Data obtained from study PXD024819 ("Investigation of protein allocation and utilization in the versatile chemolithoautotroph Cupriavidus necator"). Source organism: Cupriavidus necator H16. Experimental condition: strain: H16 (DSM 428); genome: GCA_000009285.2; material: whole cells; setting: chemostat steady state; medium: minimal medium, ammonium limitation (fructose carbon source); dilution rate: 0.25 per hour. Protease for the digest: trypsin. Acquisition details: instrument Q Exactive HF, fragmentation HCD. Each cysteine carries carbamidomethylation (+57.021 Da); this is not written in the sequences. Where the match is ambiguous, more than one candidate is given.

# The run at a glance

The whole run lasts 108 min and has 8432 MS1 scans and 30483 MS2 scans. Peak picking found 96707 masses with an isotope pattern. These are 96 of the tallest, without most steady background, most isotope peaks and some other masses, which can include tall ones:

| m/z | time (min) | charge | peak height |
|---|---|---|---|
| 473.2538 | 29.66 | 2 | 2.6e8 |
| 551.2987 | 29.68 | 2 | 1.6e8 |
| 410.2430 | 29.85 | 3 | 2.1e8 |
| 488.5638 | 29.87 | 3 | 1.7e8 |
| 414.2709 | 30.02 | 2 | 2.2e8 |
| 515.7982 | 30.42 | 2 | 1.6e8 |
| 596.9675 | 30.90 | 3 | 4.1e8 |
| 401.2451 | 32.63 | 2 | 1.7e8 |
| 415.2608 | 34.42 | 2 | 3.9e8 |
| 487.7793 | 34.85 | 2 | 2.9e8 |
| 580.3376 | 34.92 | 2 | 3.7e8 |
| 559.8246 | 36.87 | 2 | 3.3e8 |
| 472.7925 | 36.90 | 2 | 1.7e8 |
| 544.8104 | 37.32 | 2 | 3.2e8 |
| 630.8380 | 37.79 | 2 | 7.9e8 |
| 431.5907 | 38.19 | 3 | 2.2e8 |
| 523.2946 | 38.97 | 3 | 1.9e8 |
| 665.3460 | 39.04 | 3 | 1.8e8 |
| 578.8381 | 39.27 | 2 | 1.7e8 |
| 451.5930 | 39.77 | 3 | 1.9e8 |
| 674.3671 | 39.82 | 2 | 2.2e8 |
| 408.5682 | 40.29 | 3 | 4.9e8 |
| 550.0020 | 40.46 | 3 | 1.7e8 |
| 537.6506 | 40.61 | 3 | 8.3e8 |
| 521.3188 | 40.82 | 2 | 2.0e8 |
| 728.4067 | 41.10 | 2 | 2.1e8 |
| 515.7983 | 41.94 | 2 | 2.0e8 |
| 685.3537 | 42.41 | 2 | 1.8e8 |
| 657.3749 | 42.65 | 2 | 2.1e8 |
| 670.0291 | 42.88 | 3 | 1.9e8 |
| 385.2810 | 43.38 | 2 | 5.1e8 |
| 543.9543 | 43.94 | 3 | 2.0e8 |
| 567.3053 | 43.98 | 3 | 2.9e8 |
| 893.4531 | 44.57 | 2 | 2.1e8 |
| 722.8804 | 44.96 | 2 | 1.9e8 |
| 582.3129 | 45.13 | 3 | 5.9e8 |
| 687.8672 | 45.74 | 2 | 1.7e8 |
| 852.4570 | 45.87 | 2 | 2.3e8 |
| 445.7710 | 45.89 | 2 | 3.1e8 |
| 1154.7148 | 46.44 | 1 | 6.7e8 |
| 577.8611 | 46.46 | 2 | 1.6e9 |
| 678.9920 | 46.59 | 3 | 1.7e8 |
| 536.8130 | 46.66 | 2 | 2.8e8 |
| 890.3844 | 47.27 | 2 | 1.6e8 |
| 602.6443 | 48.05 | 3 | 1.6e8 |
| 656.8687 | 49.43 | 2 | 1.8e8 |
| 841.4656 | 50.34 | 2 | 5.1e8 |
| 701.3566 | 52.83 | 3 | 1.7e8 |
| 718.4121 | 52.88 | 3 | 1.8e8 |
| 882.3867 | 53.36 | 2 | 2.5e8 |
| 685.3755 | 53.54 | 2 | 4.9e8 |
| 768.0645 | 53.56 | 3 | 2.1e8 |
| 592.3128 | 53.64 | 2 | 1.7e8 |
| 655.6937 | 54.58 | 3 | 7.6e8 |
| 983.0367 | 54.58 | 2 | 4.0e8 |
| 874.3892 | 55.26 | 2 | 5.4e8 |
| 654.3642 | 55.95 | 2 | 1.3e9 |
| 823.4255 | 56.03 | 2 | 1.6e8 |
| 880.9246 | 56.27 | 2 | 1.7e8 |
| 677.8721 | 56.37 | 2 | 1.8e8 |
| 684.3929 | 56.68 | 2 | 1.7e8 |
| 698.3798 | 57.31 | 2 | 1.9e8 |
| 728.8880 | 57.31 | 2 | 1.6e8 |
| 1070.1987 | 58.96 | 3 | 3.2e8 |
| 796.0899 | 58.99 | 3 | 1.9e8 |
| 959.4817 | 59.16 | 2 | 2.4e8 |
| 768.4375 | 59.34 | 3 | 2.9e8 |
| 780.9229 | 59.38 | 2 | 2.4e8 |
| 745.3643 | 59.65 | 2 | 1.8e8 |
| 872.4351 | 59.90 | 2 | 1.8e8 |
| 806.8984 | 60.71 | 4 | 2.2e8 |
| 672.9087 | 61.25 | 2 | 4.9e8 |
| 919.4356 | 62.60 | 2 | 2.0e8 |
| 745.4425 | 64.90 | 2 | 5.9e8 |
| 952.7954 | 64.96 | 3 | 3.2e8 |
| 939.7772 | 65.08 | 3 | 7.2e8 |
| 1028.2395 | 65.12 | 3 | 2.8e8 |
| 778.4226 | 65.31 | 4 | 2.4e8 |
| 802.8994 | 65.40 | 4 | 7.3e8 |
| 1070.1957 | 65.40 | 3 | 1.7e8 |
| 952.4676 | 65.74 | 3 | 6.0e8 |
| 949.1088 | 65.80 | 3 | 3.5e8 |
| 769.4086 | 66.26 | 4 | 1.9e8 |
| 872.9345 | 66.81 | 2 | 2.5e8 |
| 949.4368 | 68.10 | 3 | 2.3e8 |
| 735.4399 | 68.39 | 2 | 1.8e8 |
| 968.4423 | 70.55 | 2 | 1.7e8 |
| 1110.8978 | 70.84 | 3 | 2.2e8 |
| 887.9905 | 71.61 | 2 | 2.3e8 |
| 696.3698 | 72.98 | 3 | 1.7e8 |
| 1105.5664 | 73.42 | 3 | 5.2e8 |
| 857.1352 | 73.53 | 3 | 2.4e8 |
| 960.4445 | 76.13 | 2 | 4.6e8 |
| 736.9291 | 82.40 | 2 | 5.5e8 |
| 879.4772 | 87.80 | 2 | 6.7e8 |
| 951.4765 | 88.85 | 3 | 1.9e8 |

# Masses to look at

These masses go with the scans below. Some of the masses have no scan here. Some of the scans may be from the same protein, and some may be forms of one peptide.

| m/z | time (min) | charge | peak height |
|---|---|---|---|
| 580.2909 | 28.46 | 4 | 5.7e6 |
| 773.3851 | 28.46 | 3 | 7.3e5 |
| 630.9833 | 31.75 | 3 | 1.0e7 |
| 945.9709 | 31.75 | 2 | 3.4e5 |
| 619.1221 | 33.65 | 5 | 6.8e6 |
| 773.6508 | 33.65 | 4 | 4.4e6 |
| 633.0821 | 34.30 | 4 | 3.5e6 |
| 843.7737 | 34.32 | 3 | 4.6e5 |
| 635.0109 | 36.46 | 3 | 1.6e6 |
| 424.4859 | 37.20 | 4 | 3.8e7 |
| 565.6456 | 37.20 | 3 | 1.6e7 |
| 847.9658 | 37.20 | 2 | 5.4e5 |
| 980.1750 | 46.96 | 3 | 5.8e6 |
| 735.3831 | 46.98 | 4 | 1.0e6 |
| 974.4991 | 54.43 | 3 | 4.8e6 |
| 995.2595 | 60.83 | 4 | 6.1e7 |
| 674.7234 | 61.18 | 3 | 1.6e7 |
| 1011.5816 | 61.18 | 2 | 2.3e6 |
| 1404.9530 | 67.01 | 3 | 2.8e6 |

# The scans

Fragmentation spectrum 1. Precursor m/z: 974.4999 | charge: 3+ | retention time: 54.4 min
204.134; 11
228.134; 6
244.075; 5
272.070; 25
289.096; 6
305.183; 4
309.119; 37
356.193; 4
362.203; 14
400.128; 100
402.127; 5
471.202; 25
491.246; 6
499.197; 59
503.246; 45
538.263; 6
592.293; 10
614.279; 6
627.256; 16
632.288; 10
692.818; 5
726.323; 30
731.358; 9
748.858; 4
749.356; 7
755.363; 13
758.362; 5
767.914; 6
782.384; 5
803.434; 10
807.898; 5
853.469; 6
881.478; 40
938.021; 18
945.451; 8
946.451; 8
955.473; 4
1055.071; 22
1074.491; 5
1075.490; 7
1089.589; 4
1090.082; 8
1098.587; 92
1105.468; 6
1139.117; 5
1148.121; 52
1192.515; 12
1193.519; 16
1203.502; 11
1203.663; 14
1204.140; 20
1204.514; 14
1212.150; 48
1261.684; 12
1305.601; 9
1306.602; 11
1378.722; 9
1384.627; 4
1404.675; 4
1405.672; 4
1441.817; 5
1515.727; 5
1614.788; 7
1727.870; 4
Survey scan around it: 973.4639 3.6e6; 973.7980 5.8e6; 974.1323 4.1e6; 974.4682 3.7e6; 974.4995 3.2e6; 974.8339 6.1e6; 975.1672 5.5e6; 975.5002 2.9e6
Proposed sequence: (pyro)-QCQVQVSYAIGVARPINVTVYTEGTGK (confidence 99%)
Source protein: S-adenosylmethionine synthase (metK, Q0KF39)
Fragment ions: 204.134 (y2) | 305.183 (y3) | 362.203 (y4) | 491.246 (y5) | 592.293 (y6) | 755.363 (y7) | 955.473 (y9) | 1378.722 (y13) | 767.914 (y14++) | 803.434 (y15++) | 881.478 (y17++) | 938.021 (y18++) | 1055.071 (y20++) | 1098.587 (y21++) | 1148.121 (y22++) | 1212.150 (y23++) | 1261.684 (y24++) | 272.070 (b2) | 400.128 (b3) | 499.197 (b4) | 627.256 (b5) | 726.323 (b6) | 1089.589 (y21-H2O++) | 1090.082 (y21-NH3++) | 1139.117 (y22-H2O++) | 244.075 (a2) | 471.202 (a4) | 228.134 (int. QV) | 289.096 (int. CQ) | 356.193 (int. QVQ)

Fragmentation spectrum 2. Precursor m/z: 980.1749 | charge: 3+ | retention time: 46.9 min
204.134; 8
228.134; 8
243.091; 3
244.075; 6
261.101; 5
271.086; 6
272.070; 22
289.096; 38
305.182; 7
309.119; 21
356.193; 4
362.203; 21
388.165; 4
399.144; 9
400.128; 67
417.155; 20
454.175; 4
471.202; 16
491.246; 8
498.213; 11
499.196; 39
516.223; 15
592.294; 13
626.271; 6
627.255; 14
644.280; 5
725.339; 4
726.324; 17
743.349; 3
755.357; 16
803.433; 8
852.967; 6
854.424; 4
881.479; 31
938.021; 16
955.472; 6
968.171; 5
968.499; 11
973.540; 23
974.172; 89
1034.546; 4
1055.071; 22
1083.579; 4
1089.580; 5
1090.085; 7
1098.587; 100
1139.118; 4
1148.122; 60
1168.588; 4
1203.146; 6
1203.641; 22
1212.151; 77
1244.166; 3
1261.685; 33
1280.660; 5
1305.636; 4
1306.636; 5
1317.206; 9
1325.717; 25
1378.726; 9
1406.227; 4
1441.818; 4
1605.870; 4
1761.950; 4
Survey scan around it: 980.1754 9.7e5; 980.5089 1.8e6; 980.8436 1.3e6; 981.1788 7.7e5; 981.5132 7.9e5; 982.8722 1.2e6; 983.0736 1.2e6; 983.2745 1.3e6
Relative to scan 1, the neutral mass is about 17.02 Da heavier. The peaks in common include that scan's y15++, y17++, y18++, y20++, y21++, y22++, y23++ and y24++. Moved by the same mass: scan 1's b2 to 289.096, b3 to 417.155, b4 to 516.223, b5 to 644.280, b6 to 743.349.
Proposed sequence: QCQVQVSYAIGVARPINVTVYTEGTGK (confidence 99%)
Source protein: S-adenosylmethionine synthase (metK, Q0KF39)
Fragment ions: 204.134 (y2) | 305.182 (y3) | 362.203 (y4) | 491.246 (y5) | 592.294 (y6) | 755.357 (y7) | 854.424 (y8) | 955.472 (y9) | 1168.588 (y11) | 1378.726 (y13) | 1605.870 (y15) | 803.433 (y15++) | 852.967 (y16++) | 1761.950 (y17) | 881.479 (y17++) | 938.021 (y18++) | 973.540 (y19++) | 1055.071 (y20++) | 1098.587 (y21++) | 1148.122 (y22++) | 1212.151 (y23++) | 1261.685 (y24++) | 1325.717 (y25++) | 289.096 (b2) | 417.155 (b3) | 516.223 (b4) | 644.280 (b5) | 743.349 (b6) | 1089.580 (y21-H2O++) | 1139.118 (y22-H2O++) | 1203.146 (y23-H2O++) | 1203.641 (y23-NH3++) | 1317.206 (y25-NH3++) | 271.086 (b2-H2O) | 272.070 (b2-NH3) | 399.144 (b3-H2O) | 400.128 (b3-NH3) | 498.213 (b4-H2O) | 499.196 (b4-NH3) | 626.271 (b5-H2O) | 627.255 (b5-NH3) | 725.339 (b6-H2O) | 726.324 (b6-NH3) | 1034.546 (b19-NH3++) | 1083.579 (b20-H2O++) | 261.101 (a2) | 974.172 (prec-H2O+++) | 228.134 (int. QV) | 356.193 (int. QVQ) | 388.165 (int. CQV) | 1090.085 (y21-H2O++ isotope)

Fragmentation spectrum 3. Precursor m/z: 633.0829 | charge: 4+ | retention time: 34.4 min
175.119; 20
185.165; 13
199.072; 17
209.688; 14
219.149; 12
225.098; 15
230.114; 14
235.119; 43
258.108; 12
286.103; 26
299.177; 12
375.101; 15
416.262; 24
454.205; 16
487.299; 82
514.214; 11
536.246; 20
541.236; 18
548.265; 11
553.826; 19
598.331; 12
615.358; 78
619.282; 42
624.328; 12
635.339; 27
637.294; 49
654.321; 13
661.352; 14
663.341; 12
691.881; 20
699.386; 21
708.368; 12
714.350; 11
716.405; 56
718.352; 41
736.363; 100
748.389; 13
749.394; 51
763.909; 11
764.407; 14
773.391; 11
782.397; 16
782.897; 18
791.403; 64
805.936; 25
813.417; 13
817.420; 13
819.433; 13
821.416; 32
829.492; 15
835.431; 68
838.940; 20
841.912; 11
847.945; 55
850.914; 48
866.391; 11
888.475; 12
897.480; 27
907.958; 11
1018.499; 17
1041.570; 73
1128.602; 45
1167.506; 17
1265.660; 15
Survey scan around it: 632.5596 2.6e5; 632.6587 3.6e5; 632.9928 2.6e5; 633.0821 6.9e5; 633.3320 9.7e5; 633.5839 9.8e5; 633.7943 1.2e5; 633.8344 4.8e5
Proposed sequence: PHSVDTVVLSTQHSPDITQAQIR (confidence 99%)
Source protein: S-adenosylmethionine synthase (metK, Q0KF39)
Fragment ions: 175.119 (y1) | 416.262 (y3) | 487.299 (y4) | 615.358 (y5) | 716.405 (y6) | 829.492 (y7) | 1041.570 (y9) | 1128.602 (y10) | 1265.660 (y11) | 791.403 (y14++) | 847.945 (y15++) | 897.480 (y16++) | 235.119 (b2) | 536.246 (b5) | 637.294 (b6) | 736.363 (b7) | 835.431 (b8) | 850.914 (b16++) | 598.331 (y5-NH3) | 782.397 (y14-H2O++) | 782.897 (y14-NH3++) | 838.940 (y15-H2O++) | 888.475 (y16-H2O++) | 619.282 (b6-H2O) | 718.352 (b7-H2O) | 817.420 (b8-H2O) | 841.912 (b16-H2O++) | 708.368 (a7) | 225.098 (int. HS) | 230.114 (int. TQ) | 454.205 (int. STQH)

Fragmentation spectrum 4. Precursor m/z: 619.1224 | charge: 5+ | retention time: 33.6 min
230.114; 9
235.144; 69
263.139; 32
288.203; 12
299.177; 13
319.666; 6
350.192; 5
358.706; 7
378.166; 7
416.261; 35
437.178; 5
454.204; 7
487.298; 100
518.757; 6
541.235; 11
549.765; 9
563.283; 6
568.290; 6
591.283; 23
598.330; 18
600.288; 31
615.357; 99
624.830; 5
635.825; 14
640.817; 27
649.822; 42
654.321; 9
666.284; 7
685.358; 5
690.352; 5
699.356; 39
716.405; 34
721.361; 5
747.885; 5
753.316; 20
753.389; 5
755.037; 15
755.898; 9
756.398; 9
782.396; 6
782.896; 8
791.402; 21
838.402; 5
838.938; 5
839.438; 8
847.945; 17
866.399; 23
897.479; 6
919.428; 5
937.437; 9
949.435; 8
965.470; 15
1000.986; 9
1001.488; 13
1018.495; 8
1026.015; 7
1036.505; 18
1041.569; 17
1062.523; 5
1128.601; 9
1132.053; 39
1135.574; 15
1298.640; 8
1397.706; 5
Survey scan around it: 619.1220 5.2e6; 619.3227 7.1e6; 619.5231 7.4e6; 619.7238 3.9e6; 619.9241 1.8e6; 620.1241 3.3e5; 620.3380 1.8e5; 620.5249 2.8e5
Relative to scan 3, this peptide measures about 562.27 Da heavier. The peaks in common include that scan's y4, y5, y6, y9, y10, y14++, y15++ and y16++. Shifted by that mass, divided by the ion's charge: that scan's b7 to 1298.640 (b12 here), b8 to 1397.706 (b13 here), b16++ to 1132.053 (b21++ here).
Proposed sequence: YVDGKPHSVDTVVLSTQHSPDITQAQIR (confidence 99%)
Source protein: S-adenosylmethionine synthase (metK, Q0KF39)
Fragment ions: 288.203 (y2) | 416.261 (y3) | 487.298 (y4) | 615.357 (y5) | 716.405 (y6) | 358.706 (y6++) | 1041.569 (y9) | 1128.601 (y10) | 747.885 (y13++) | 791.402 (y14++) | 847.945 (y15++) | 897.479 (y16++) | 263.139 (b2) | 378.166 (b3) | 563.283 (b5) | 549.765 (b10++) | 600.288 (b11++) | 1298.640 (b12) | 649.822 (b12++) | 1397.706 (b13) | 699.356 (b13++) | 755.898 (b14++) | 1026.015 (b19++) | 1132.053 (b21++) | 755.037 (b21+++) | 598.330 (y5-NH3) | 350.192 (y6-NH3++) | 782.396 (y14-H2O++) | 782.896 (y14-NH3++) | 838.938 (y15-H2O++) | 839.438 (y15-NH3++) | 591.283 (b11-H2O++) | 640.817 (b12-H2O++) | 690.352 (b13-H2O++) | 235.144 (a2) | 230.114 (int. TQ) | 437.178 (int. HSPD) | 454.204 (int. STQH) | 756.398 (b14++ isotope)

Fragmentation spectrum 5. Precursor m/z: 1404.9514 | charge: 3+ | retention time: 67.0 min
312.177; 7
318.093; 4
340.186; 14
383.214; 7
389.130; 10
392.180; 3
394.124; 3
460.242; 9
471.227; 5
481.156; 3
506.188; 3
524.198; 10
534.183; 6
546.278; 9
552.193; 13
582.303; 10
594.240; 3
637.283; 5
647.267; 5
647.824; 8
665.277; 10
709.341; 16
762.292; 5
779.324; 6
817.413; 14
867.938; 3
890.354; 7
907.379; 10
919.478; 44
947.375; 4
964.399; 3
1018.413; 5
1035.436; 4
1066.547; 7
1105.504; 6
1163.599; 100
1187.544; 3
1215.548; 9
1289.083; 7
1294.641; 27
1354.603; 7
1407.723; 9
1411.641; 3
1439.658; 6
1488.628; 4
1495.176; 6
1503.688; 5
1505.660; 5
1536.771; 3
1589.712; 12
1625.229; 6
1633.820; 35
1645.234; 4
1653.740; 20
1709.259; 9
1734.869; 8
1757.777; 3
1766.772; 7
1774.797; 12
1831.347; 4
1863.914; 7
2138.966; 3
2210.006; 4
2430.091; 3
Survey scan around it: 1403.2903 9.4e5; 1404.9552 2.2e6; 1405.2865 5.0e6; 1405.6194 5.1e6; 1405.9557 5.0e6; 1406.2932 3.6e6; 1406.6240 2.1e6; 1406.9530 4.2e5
Proposed sequence: ASDDYLNQGAGDQGLMFGYACDETPELMPFPIYYAHR (confidence 99%)
Source protein: S-adenosylmethionine synthase (metK, Q0KF39)
Fragment ions: 312.177 (y2) | 383.214 (y3) | 546.278 (y4) | 709.341 (y5) | 919.478 (y7) | 460.242 (y7++) | 1066.547 (y8) | 1163.599 (y9) | 582.303 (y9++) | 1294.641 (y10) | 647.824 (y10++) | 1407.723 (y11) | 1536.771 (y12) | 1633.820 (y13) | 817.413 (y13++) | 1734.869 (y14) | 867.938 (y14++) | 1863.914 (y15) | 2138.966 (y17) | 2210.006 (y18) | 1105.504 (y18++) | 2430.091 (y20) | 1215.548 (y20++) | 1289.083 (y21++) | 1354.603 (y22++) | 1439.658 (y24++) | 1503.688 (y25++) | 1589.712 (y27++) | 1625.229 (y28++) | 1653.740 (y29++) | 1774.797 (y31++) | 1831.347 (y32++) | 389.130 (b4) | 552.193 (b5) | 665.277 (b6) | 779.324 (b7) | 907.379 (b8) | 964.399 (b9) | 1035.436 (b10) | 1505.660 (b15) | 1495.176 (y25-NH3++) | 1645.234 (y29-NH3++) | 1709.259 (y30-NH3++) | 534.183 (b5-H2O) | 647.267 (b6-H2O) | 762.292 (b7-NH3) | 890.354 (b8-NH3) | 947.375 (b9-NH3) | 1018.413 (b10-NH3) | 1488.628 (b15-NH3) | 524.198 (a5) | 637.283 (a6) | 318.093 (int. SDD) | 340.186 (int. PEL) | 392.180 (int. DYL) | 394.124 (int. DDY) | 471.227 (int. PELM) | 481.156 (int. SDDY)

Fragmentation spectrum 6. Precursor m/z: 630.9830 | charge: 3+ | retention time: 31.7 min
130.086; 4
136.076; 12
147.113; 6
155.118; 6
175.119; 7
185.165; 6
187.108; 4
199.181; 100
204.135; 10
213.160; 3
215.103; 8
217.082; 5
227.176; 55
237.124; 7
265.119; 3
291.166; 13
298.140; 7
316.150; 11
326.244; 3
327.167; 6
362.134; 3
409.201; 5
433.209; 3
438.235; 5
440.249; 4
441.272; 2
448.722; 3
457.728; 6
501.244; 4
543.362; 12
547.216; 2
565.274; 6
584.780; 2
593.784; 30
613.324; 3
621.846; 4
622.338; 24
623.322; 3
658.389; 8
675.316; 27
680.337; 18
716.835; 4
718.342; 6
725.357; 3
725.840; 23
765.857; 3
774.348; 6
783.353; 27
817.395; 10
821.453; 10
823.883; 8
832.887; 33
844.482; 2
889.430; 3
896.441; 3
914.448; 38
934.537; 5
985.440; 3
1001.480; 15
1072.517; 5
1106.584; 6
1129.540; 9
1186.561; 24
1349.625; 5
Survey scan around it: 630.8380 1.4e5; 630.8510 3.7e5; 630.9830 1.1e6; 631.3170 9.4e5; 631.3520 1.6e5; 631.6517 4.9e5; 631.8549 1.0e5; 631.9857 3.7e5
Proposed sequence: IIVDTYGGASPHGGGAFSGK (confidence 99%)
Source protein: S-adenosylmethionine synthase (metK, Q0KF39)
Fragment ions: 147.113 (y1) | 204.135 (y2) | 291.166 (y3) | 438.235 (y4) | 680.337 (y8) | 817.395 (y9) | 409.201 (y9++) | 914.448 (y10) | 457.728 (y10++) | 1001.480 (y11) | 501.244 (y11++) | 1072.517 (y12) | 1129.540 (y13) | 565.274 (y13++) | 1186.561 (y14) | 593.784 (y14++) | 1349.625 (y15) | 675.316 (y15++) | 725.840 (y16++) | 783.353 (y17++) | 832.887 (y18++) | 889.430 (y19++) | 227.176 (b2) | 326.244 (b3) | 441.272 (b4) | 130.086 (y1-NH3) | 187.108 (y2-NH3) | 896.441 (y10-H2O) | 448.722 (y10-H2O++) | 584.780 (y14-H2O++) | 716.835 (y16-H2O++) | 774.348 (y17-H2O++) | 823.883 (y18-H2O++) | 199.181 (a2) | 185.165 (int. IV-CO) | 213.160 (int. IV) | 215.103 (int. VD) | 217.082 (int. DT) | 237.124 (int. TY-CO) | 265.119 (int. TY) | 298.140 (int. VDT-H2O) | 316.150 (int. VDT) | 136.076 (imm Y)

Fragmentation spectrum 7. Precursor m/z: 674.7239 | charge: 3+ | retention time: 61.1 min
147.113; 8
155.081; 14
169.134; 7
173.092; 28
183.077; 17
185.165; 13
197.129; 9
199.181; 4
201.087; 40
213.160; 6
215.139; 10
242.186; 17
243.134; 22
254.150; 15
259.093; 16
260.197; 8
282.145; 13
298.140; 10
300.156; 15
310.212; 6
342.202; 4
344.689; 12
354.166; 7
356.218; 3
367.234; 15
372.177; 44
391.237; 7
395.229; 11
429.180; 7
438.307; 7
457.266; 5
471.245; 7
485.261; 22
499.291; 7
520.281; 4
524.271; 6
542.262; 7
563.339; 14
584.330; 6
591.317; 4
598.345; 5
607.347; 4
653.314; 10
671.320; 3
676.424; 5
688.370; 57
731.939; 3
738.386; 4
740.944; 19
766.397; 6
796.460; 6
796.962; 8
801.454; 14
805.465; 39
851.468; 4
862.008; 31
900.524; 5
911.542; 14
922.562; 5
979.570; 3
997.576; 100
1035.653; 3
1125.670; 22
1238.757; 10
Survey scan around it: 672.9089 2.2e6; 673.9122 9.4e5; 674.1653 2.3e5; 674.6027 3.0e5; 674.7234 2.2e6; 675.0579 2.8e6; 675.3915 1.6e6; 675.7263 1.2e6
Proposed sequence: EAVIEEIIKPVLPAEMLK (confidence 99%)
Source protein: S-adenosylmethionine synthase (metK, Q0KF39)
Fragment ions: 147.113 (y1) | 260.197 (y2) | 391.237 (y3) | 520.281 (y4) | 591.317 (y5) | 688.370 (y6) | 344.689 (y6++) | 801.454 (y7) | 900.524 (y8) | 997.576 (y9) | 499.291 (y9++) | 1125.670 (y10) | 563.339 (y10++) | 1238.757 (y11) | 676.424 (y12++) | 740.944 (y13++) | 805.465 (y14++) | 862.008 (y15++) | 911.542 (y16++) | 201.087 (b2) | 300.156 (b3) | 671.320 (b6) | 242.186 (y2-H2O) | 979.570 (y9-H2O) | 731.939 (y13-H2O++) | 796.460 (y14-H2O++) | 183.077 (b2-H2O) | 282.145 (b3-H2O) | 395.229 (b4-H2O) | 524.271 (b5-H2O) | 653.314 (b6-H2O) | 766.397 (b7-H2O) | 173.092 (a2) | 169.134 (int. PV-CO) | 185.165 (int. VI-CO) | 197.129 (int. PV) | 213.160 (int. VI) | 215.139 (int. IE-CO) | 243.134 (int. IE) | 259.093 (int. EE) | 298.140 (int. PAE) | 310.212 (int. PVL) | 342.202 (int. VIE) | 354.166 (int. IEE-H2O) | 356.218 (int. EII) | 372.177 (int. IEE) | 429.180 (int. PAEM) | 438.307 (int. IKPV) | 471.245 (int. VIEE) | 485.261 (int. IEEI) | 542.262 (int. PAEML) | 607.347 (int. PVLPAE) | 796.962 (y14-H2O++ isotope)

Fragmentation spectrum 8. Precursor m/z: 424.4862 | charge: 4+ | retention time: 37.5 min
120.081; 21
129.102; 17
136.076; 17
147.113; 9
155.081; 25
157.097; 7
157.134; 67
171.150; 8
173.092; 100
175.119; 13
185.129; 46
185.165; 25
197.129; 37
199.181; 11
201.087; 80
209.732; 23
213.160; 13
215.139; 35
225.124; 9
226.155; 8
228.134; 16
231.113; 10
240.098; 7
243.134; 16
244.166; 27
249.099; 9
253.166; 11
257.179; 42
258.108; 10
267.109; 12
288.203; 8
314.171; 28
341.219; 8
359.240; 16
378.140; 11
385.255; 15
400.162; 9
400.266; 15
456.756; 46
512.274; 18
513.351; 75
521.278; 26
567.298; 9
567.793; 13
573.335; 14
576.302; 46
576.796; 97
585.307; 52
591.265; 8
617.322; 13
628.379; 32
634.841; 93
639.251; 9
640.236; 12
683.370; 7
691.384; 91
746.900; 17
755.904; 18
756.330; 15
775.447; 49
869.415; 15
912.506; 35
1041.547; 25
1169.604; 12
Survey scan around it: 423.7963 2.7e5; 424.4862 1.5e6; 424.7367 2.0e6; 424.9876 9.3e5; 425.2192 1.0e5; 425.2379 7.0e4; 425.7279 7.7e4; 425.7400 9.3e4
Proposed sequence: IAELVQEHFDLRPK (confidence 99%)
Source protein: S-adenosylmethionine synthase (metK, Q0KF39)
Fragment ions: 147.113 (y1) | 244.166 (y2) | 400.266 (y3) | 513.351 (y4) | 257.179 (y4++) | 628.379 (y5) | 775.447 (y6) | 912.506 (y7) | 456.756 (y7++) | 1041.547 (y8) | 521.278 (y8++) | 1169.604 (y9) | 585.307 (y9++) | 634.841 (y10++) | 691.384 (y11++) | 755.904 (y12++) | 185.129 (b2) | 314.171 (b3) | 129.102 (y1-H2O) | 226.155 (y2-H2O) | 512.274 (y8-H2O++) | 576.302 (y9-H2O++) | 576.796 (y9-NH3++) | 746.900 (y12-H2O++) | 157.134 (a2) | 173.092 (int. AE-CO) | 185.165 (int. LV-CO) | 201.087 (int. AE) | 213.160 (int. LV) | 215.139 (int. EL-CO) | 225.124 (int. EL-H2O) | 228.134 (int. VQ) | 240.098 (int. QE-H2O) | 243.134 (int. EL) | 249.099 (int. EH-H2O) | 258.108 (int. QE) | 267.109 (int. EH) | 341.219 (int. LVQ) | 400.162 (int. HFD) | 120.081 (imm F)

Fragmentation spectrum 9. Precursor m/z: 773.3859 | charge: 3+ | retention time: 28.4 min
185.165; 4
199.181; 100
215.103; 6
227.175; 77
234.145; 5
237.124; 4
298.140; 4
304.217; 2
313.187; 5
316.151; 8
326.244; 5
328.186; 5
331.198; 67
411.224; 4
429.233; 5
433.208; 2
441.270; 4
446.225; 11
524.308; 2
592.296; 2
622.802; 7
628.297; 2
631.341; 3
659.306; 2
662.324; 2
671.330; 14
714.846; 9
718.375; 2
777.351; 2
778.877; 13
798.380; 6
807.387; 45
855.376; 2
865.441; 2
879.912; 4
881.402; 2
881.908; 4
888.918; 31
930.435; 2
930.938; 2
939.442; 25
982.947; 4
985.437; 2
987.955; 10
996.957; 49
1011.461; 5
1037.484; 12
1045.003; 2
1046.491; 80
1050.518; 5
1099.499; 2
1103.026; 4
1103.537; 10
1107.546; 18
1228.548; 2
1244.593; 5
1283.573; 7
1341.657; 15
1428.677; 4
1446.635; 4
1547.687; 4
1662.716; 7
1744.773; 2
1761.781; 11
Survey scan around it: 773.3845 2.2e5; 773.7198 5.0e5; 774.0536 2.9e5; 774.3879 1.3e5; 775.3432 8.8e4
Compared with scan 6, the neutral mass is about 427.21 Da heavier. Shared peaks include that scan's b2, b3 and b4. Moved by the same mass: scan 6's y2 to 631.341 (y6 here), y3 to 718.375 (y7 here), y4 to 865.441 (y8 here), y8 to 1107.546 (y12 here), y9 to 1244.593 (y13 here).
Proposed sequence: IIVDTYGGASPHGGGAFSGKDPSK (confidence 99%)
Source protein: S-adenosylmethionine synthase (metK, Q0KF39)
Fragment ions: 234.145 (y2) | 331.198 (y3) | 446.225 (y4) | 631.341 (y6) | 718.375 (y7) | 865.441 (y8) | 1050.518 (y11) | 1107.546 (y12) | 1244.593 (y13) | 622.802 (y13++) | 1341.657 (y14) | 671.330 (y14++) | 1428.677 (y15) | 714.846 (y15++) | 778.877 (y17++) | 807.387 (y18++) | 888.918 (y19++) | 939.442 (y20++) | 996.957 (y21++) | 1046.491 (y22++) | 1103.026 (y23++) | 227.175 (b2) | 326.244 (b3) | 441.270 (b4) | 313.187 (y3-H2O) | 215.103 (y4-NH3++) | 662.324 (y14-H2O++) | 798.380 (y18-H2O++) | 879.912 (y19-H2O++) | 930.435 (y20-H2O++) | 987.955 (y21-H2O++) | 1037.484 (y22-H2O++) | 524.308 (b5-H2O) | 199.181 (a2) | 298.140 (int. VDT-H2O) | 316.151 (int. VDT) | 328.186 (int. IVD) | 429.233 (int. IVDT) | 930.938 (y20-H2O++ isotope) | 1103.537 (y23++ isotope)

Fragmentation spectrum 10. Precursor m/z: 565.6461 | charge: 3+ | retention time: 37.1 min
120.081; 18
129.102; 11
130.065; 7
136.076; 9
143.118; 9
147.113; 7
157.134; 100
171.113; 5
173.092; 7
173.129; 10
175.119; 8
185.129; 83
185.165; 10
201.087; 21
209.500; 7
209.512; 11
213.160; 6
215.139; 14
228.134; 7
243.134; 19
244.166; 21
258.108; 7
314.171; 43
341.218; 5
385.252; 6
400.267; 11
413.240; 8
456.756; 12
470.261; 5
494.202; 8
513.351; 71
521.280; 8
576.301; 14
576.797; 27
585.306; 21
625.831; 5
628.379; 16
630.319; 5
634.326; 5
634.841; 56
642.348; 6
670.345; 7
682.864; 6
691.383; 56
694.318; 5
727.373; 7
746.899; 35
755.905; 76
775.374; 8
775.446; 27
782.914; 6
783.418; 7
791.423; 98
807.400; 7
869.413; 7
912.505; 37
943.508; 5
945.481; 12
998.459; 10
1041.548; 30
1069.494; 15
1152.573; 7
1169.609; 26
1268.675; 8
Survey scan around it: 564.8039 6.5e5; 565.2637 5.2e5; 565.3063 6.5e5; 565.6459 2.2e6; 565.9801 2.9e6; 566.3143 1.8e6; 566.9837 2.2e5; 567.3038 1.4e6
The same neutral mass as scan 8, at another charge and at about the same time. The peaks in common include that scan's y7++, y8, y8++, y9, y9++, y10++, y11++ and y12++.
Proposed sequence: IAELVQEHFDLRPK (confidence 99%)
Source protein: S-adenosylmethionine synthase (metK, Q0KF39)
Fragment ions: 147.113 (y1) | 244.166 (y2) | 400.267 (y3) | 513.351 (y4) | 628.379 (y5) | 775.446 (y6) | 912.505 (y7) | 456.756 (y7++) | 1041.548 (y8) | 521.280 (y8++) | 1169.609 (y9) | 585.306 (y9++) | 1268.675 (y10) | 634.841 (y10++) | 691.383 (y11++) | 755.905 (y12++) | 791.423 (y13++) | 185.129 (b2) | 314.171 (b3) | 783.418 (b7) | 129.102 (y1-H2O) | 1152.573 (y9-NH3) | 576.301 (y9-H2O++) | 576.797 (y9-NH3++) | 625.831 (y10-H2O++) | 682.864 (y11-NH3++) | 746.899 (y12-H2O++) | 782.914 (y13-NH3++) | 157.134 (a2) | 173.092 (int. AE-CO) | 185.165 (int. LV-CO) | 201.087 (int. AE) | 213.160 (int. LV) | 215.139 (int. EL-CO) | 228.134 (int. VQ) | 243.134 (int. EL) | 258.108 (int. QE) | 341.218 (int. LVQ) | 413.240 (int. AELV) | 470.261 (int. ELVQ) | 120.081 (imm F)

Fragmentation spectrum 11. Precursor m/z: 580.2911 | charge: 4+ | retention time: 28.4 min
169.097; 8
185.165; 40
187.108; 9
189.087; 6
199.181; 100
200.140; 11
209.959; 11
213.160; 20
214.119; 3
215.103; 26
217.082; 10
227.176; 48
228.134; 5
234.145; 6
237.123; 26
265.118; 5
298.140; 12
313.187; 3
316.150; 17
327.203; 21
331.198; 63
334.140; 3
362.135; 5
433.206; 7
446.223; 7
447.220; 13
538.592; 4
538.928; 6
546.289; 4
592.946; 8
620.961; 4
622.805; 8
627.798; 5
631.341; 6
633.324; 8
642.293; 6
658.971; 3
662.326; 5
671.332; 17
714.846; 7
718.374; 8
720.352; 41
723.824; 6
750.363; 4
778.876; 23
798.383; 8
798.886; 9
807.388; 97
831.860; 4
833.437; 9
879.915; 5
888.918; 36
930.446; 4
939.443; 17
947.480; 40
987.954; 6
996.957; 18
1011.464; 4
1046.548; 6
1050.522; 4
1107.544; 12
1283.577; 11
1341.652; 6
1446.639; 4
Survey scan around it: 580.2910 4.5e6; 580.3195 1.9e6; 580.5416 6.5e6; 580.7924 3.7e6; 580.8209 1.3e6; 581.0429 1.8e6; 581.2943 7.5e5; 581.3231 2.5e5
The same neutral mass as scan 9, at another charge and at about the same time. Recurring here: scan 9's y14, y14++, y15++, y17++, y18++, y19++, y20++ and y21++.
Proposed sequence: IIVDTYGGASPHGGGAFSGKDPSK (confidence 99%)
Source protein: S-adenosylmethionine synthase (metK, Q0KF39)
Fragment ions: 234.145 (y2) | 331.198 (y3) | 446.223 (y4) | 631.341 (y6) | 718.374 (y7) | 1050.522 (y11) | 1107.544 (y12) | 622.805 (y13++) | 1341.652 (y14) | 671.332 (y14++) | 714.846 (y15++) | 750.363 (y16++) | 778.876 (y17++) | 807.388 (y18++) | 538.592 (y18+++) | 888.918 (y19++) | 592.946 (y19+++) | 939.443 (y20++) | 996.957 (y21++) | 227.176 (b2) | 313.187 (y3-H2O) | 215.103 (y4-NH3++) | 662.326 (y14-H2O++) | 798.383 (y18-H2O++) | 879.915 (y19-H2O++) | 930.446 (y20-H2O++) | 987.954 (y21-H2O++) | 199.181 (a2) | 185.165 (int. IV-CO) | 189.087 (int. DT-CO) | 213.160 (int. IV) | 217.082 (int. DT) | 237.123 (int. TY-CO) | 265.118 (int. TY) | 298.140 (int. VDT-H2O) | 316.150 (int. VDT) | 538.928 (y18+++ isotope) | 798.886 (y18-H2O++ isotope)

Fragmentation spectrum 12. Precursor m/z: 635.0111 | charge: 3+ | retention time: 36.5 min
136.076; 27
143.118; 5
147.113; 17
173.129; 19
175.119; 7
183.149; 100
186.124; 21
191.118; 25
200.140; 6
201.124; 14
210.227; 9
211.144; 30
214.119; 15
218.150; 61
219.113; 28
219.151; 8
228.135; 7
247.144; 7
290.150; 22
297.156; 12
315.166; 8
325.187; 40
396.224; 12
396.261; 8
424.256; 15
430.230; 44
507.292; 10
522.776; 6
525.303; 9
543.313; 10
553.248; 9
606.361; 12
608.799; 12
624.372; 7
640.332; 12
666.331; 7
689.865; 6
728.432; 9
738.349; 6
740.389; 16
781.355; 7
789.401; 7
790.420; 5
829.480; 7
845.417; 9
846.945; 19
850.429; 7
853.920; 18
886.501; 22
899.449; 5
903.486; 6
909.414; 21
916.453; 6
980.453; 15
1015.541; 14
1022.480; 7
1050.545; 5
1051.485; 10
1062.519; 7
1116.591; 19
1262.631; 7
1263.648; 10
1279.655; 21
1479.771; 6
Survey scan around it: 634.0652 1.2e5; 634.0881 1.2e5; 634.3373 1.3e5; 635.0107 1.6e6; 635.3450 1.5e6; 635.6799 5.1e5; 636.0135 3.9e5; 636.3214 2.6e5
Proposed sequence: PINVTVYTEGTGKIPDAK (confidence 99%)
Source protein: S-adenosylmethionine synthase (metK, Q0KF39)
Fragment ions: 147.113 (y1) | 218.150 (y2) | 430.230 (y4) | 543.313 (y5) | 728.432 (y7) | 829.480 (y8) | 886.501 (y9) | 1015.541 (y10) | 1116.591 (y11) | 1279.655 (y12) | 640.332 (y12++) | 689.865 (y13++) | 1479.771 (y14) | 740.389 (y14++) | 846.945 (y16++) | 903.486 (y17++) | 211.144 (b2) | 325.187 (b3) | 424.256 (b4) | 525.303 (b5) | 624.372 (b6) | 200.140 (y2-H2O) | 201.124 (y2-NH3) | 315.166 (y3-H2O) | 1262.631 (y12-NH3) | 507.292 (b5-H2O) | 606.361 (b6-H2O) | 183.149 (a2) | 396.261 (a4) | 186.124 (int. GK) | 214.119 (int. NV) | 228.135 (int. IN) | 136.076 (imm Y)

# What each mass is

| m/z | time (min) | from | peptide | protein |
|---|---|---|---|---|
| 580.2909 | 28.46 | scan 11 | IIVDTYGGASPHGGGAFSGKDPSK | metK |
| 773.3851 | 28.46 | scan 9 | IIVDTYGGASPHGGGAFSGKDPSK | metK |
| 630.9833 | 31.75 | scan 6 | IIVDTYGGASPHGGGAFSGK | metK |
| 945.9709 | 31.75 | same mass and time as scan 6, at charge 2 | IIVDTYGGASPHGGGAFSGK | metK |
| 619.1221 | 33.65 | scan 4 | YVDGKPHSVDTVVLSTQHSPDITQAQIR | metK |
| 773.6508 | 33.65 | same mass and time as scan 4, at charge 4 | YVDGKPHSVDTVVLSTQHSPDITQAQIR | metK |
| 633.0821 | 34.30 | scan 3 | PHSVDTVVLSTQHSPDITQAQIR | metK |
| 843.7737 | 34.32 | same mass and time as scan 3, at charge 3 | PHSVDTVVLSTQHSPDITQAQIR | metK |
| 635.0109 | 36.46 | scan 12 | PINVTVYTEGTGKIPDAK | metK |
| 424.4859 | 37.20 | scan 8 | IAELVQEHFDLRPK | metK |
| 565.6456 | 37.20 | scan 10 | IAELVQEHFDLRPK | metK |
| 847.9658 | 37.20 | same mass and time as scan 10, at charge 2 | IAELVQEHFDLRPK | metK |
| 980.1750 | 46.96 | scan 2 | QCQVQVSYAIGVARPINVTVYTEGTGK | metK |
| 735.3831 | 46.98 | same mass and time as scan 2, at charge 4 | QCQVQVSYAIGVARPINVTVYTEGTGK | metK |
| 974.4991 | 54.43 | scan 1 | (pyro)-QCQVQVSYAIGVARPINVTVYTEGTGK | metK |
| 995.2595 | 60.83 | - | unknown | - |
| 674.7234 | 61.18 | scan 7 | EAVIEEIIKPVLPAEMLK | metK |
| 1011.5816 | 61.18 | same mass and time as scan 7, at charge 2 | EAVIEEIIKPVLPAEMLK | metK |
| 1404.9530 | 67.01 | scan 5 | ASDDYLNQGAGDQGLMFGYACDETPELMPFPIYYAHR | metK |

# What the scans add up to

- Scans 1, 2, 3, 4, 5, 6, 7, 8, 9, 10, 11 and 12: 9 peptides of S-adenosylmethionine synthase (metK, Q0KF39). These scans cover residues 111-147, 176-221, 249-272 and 296-341 of its 387 residues.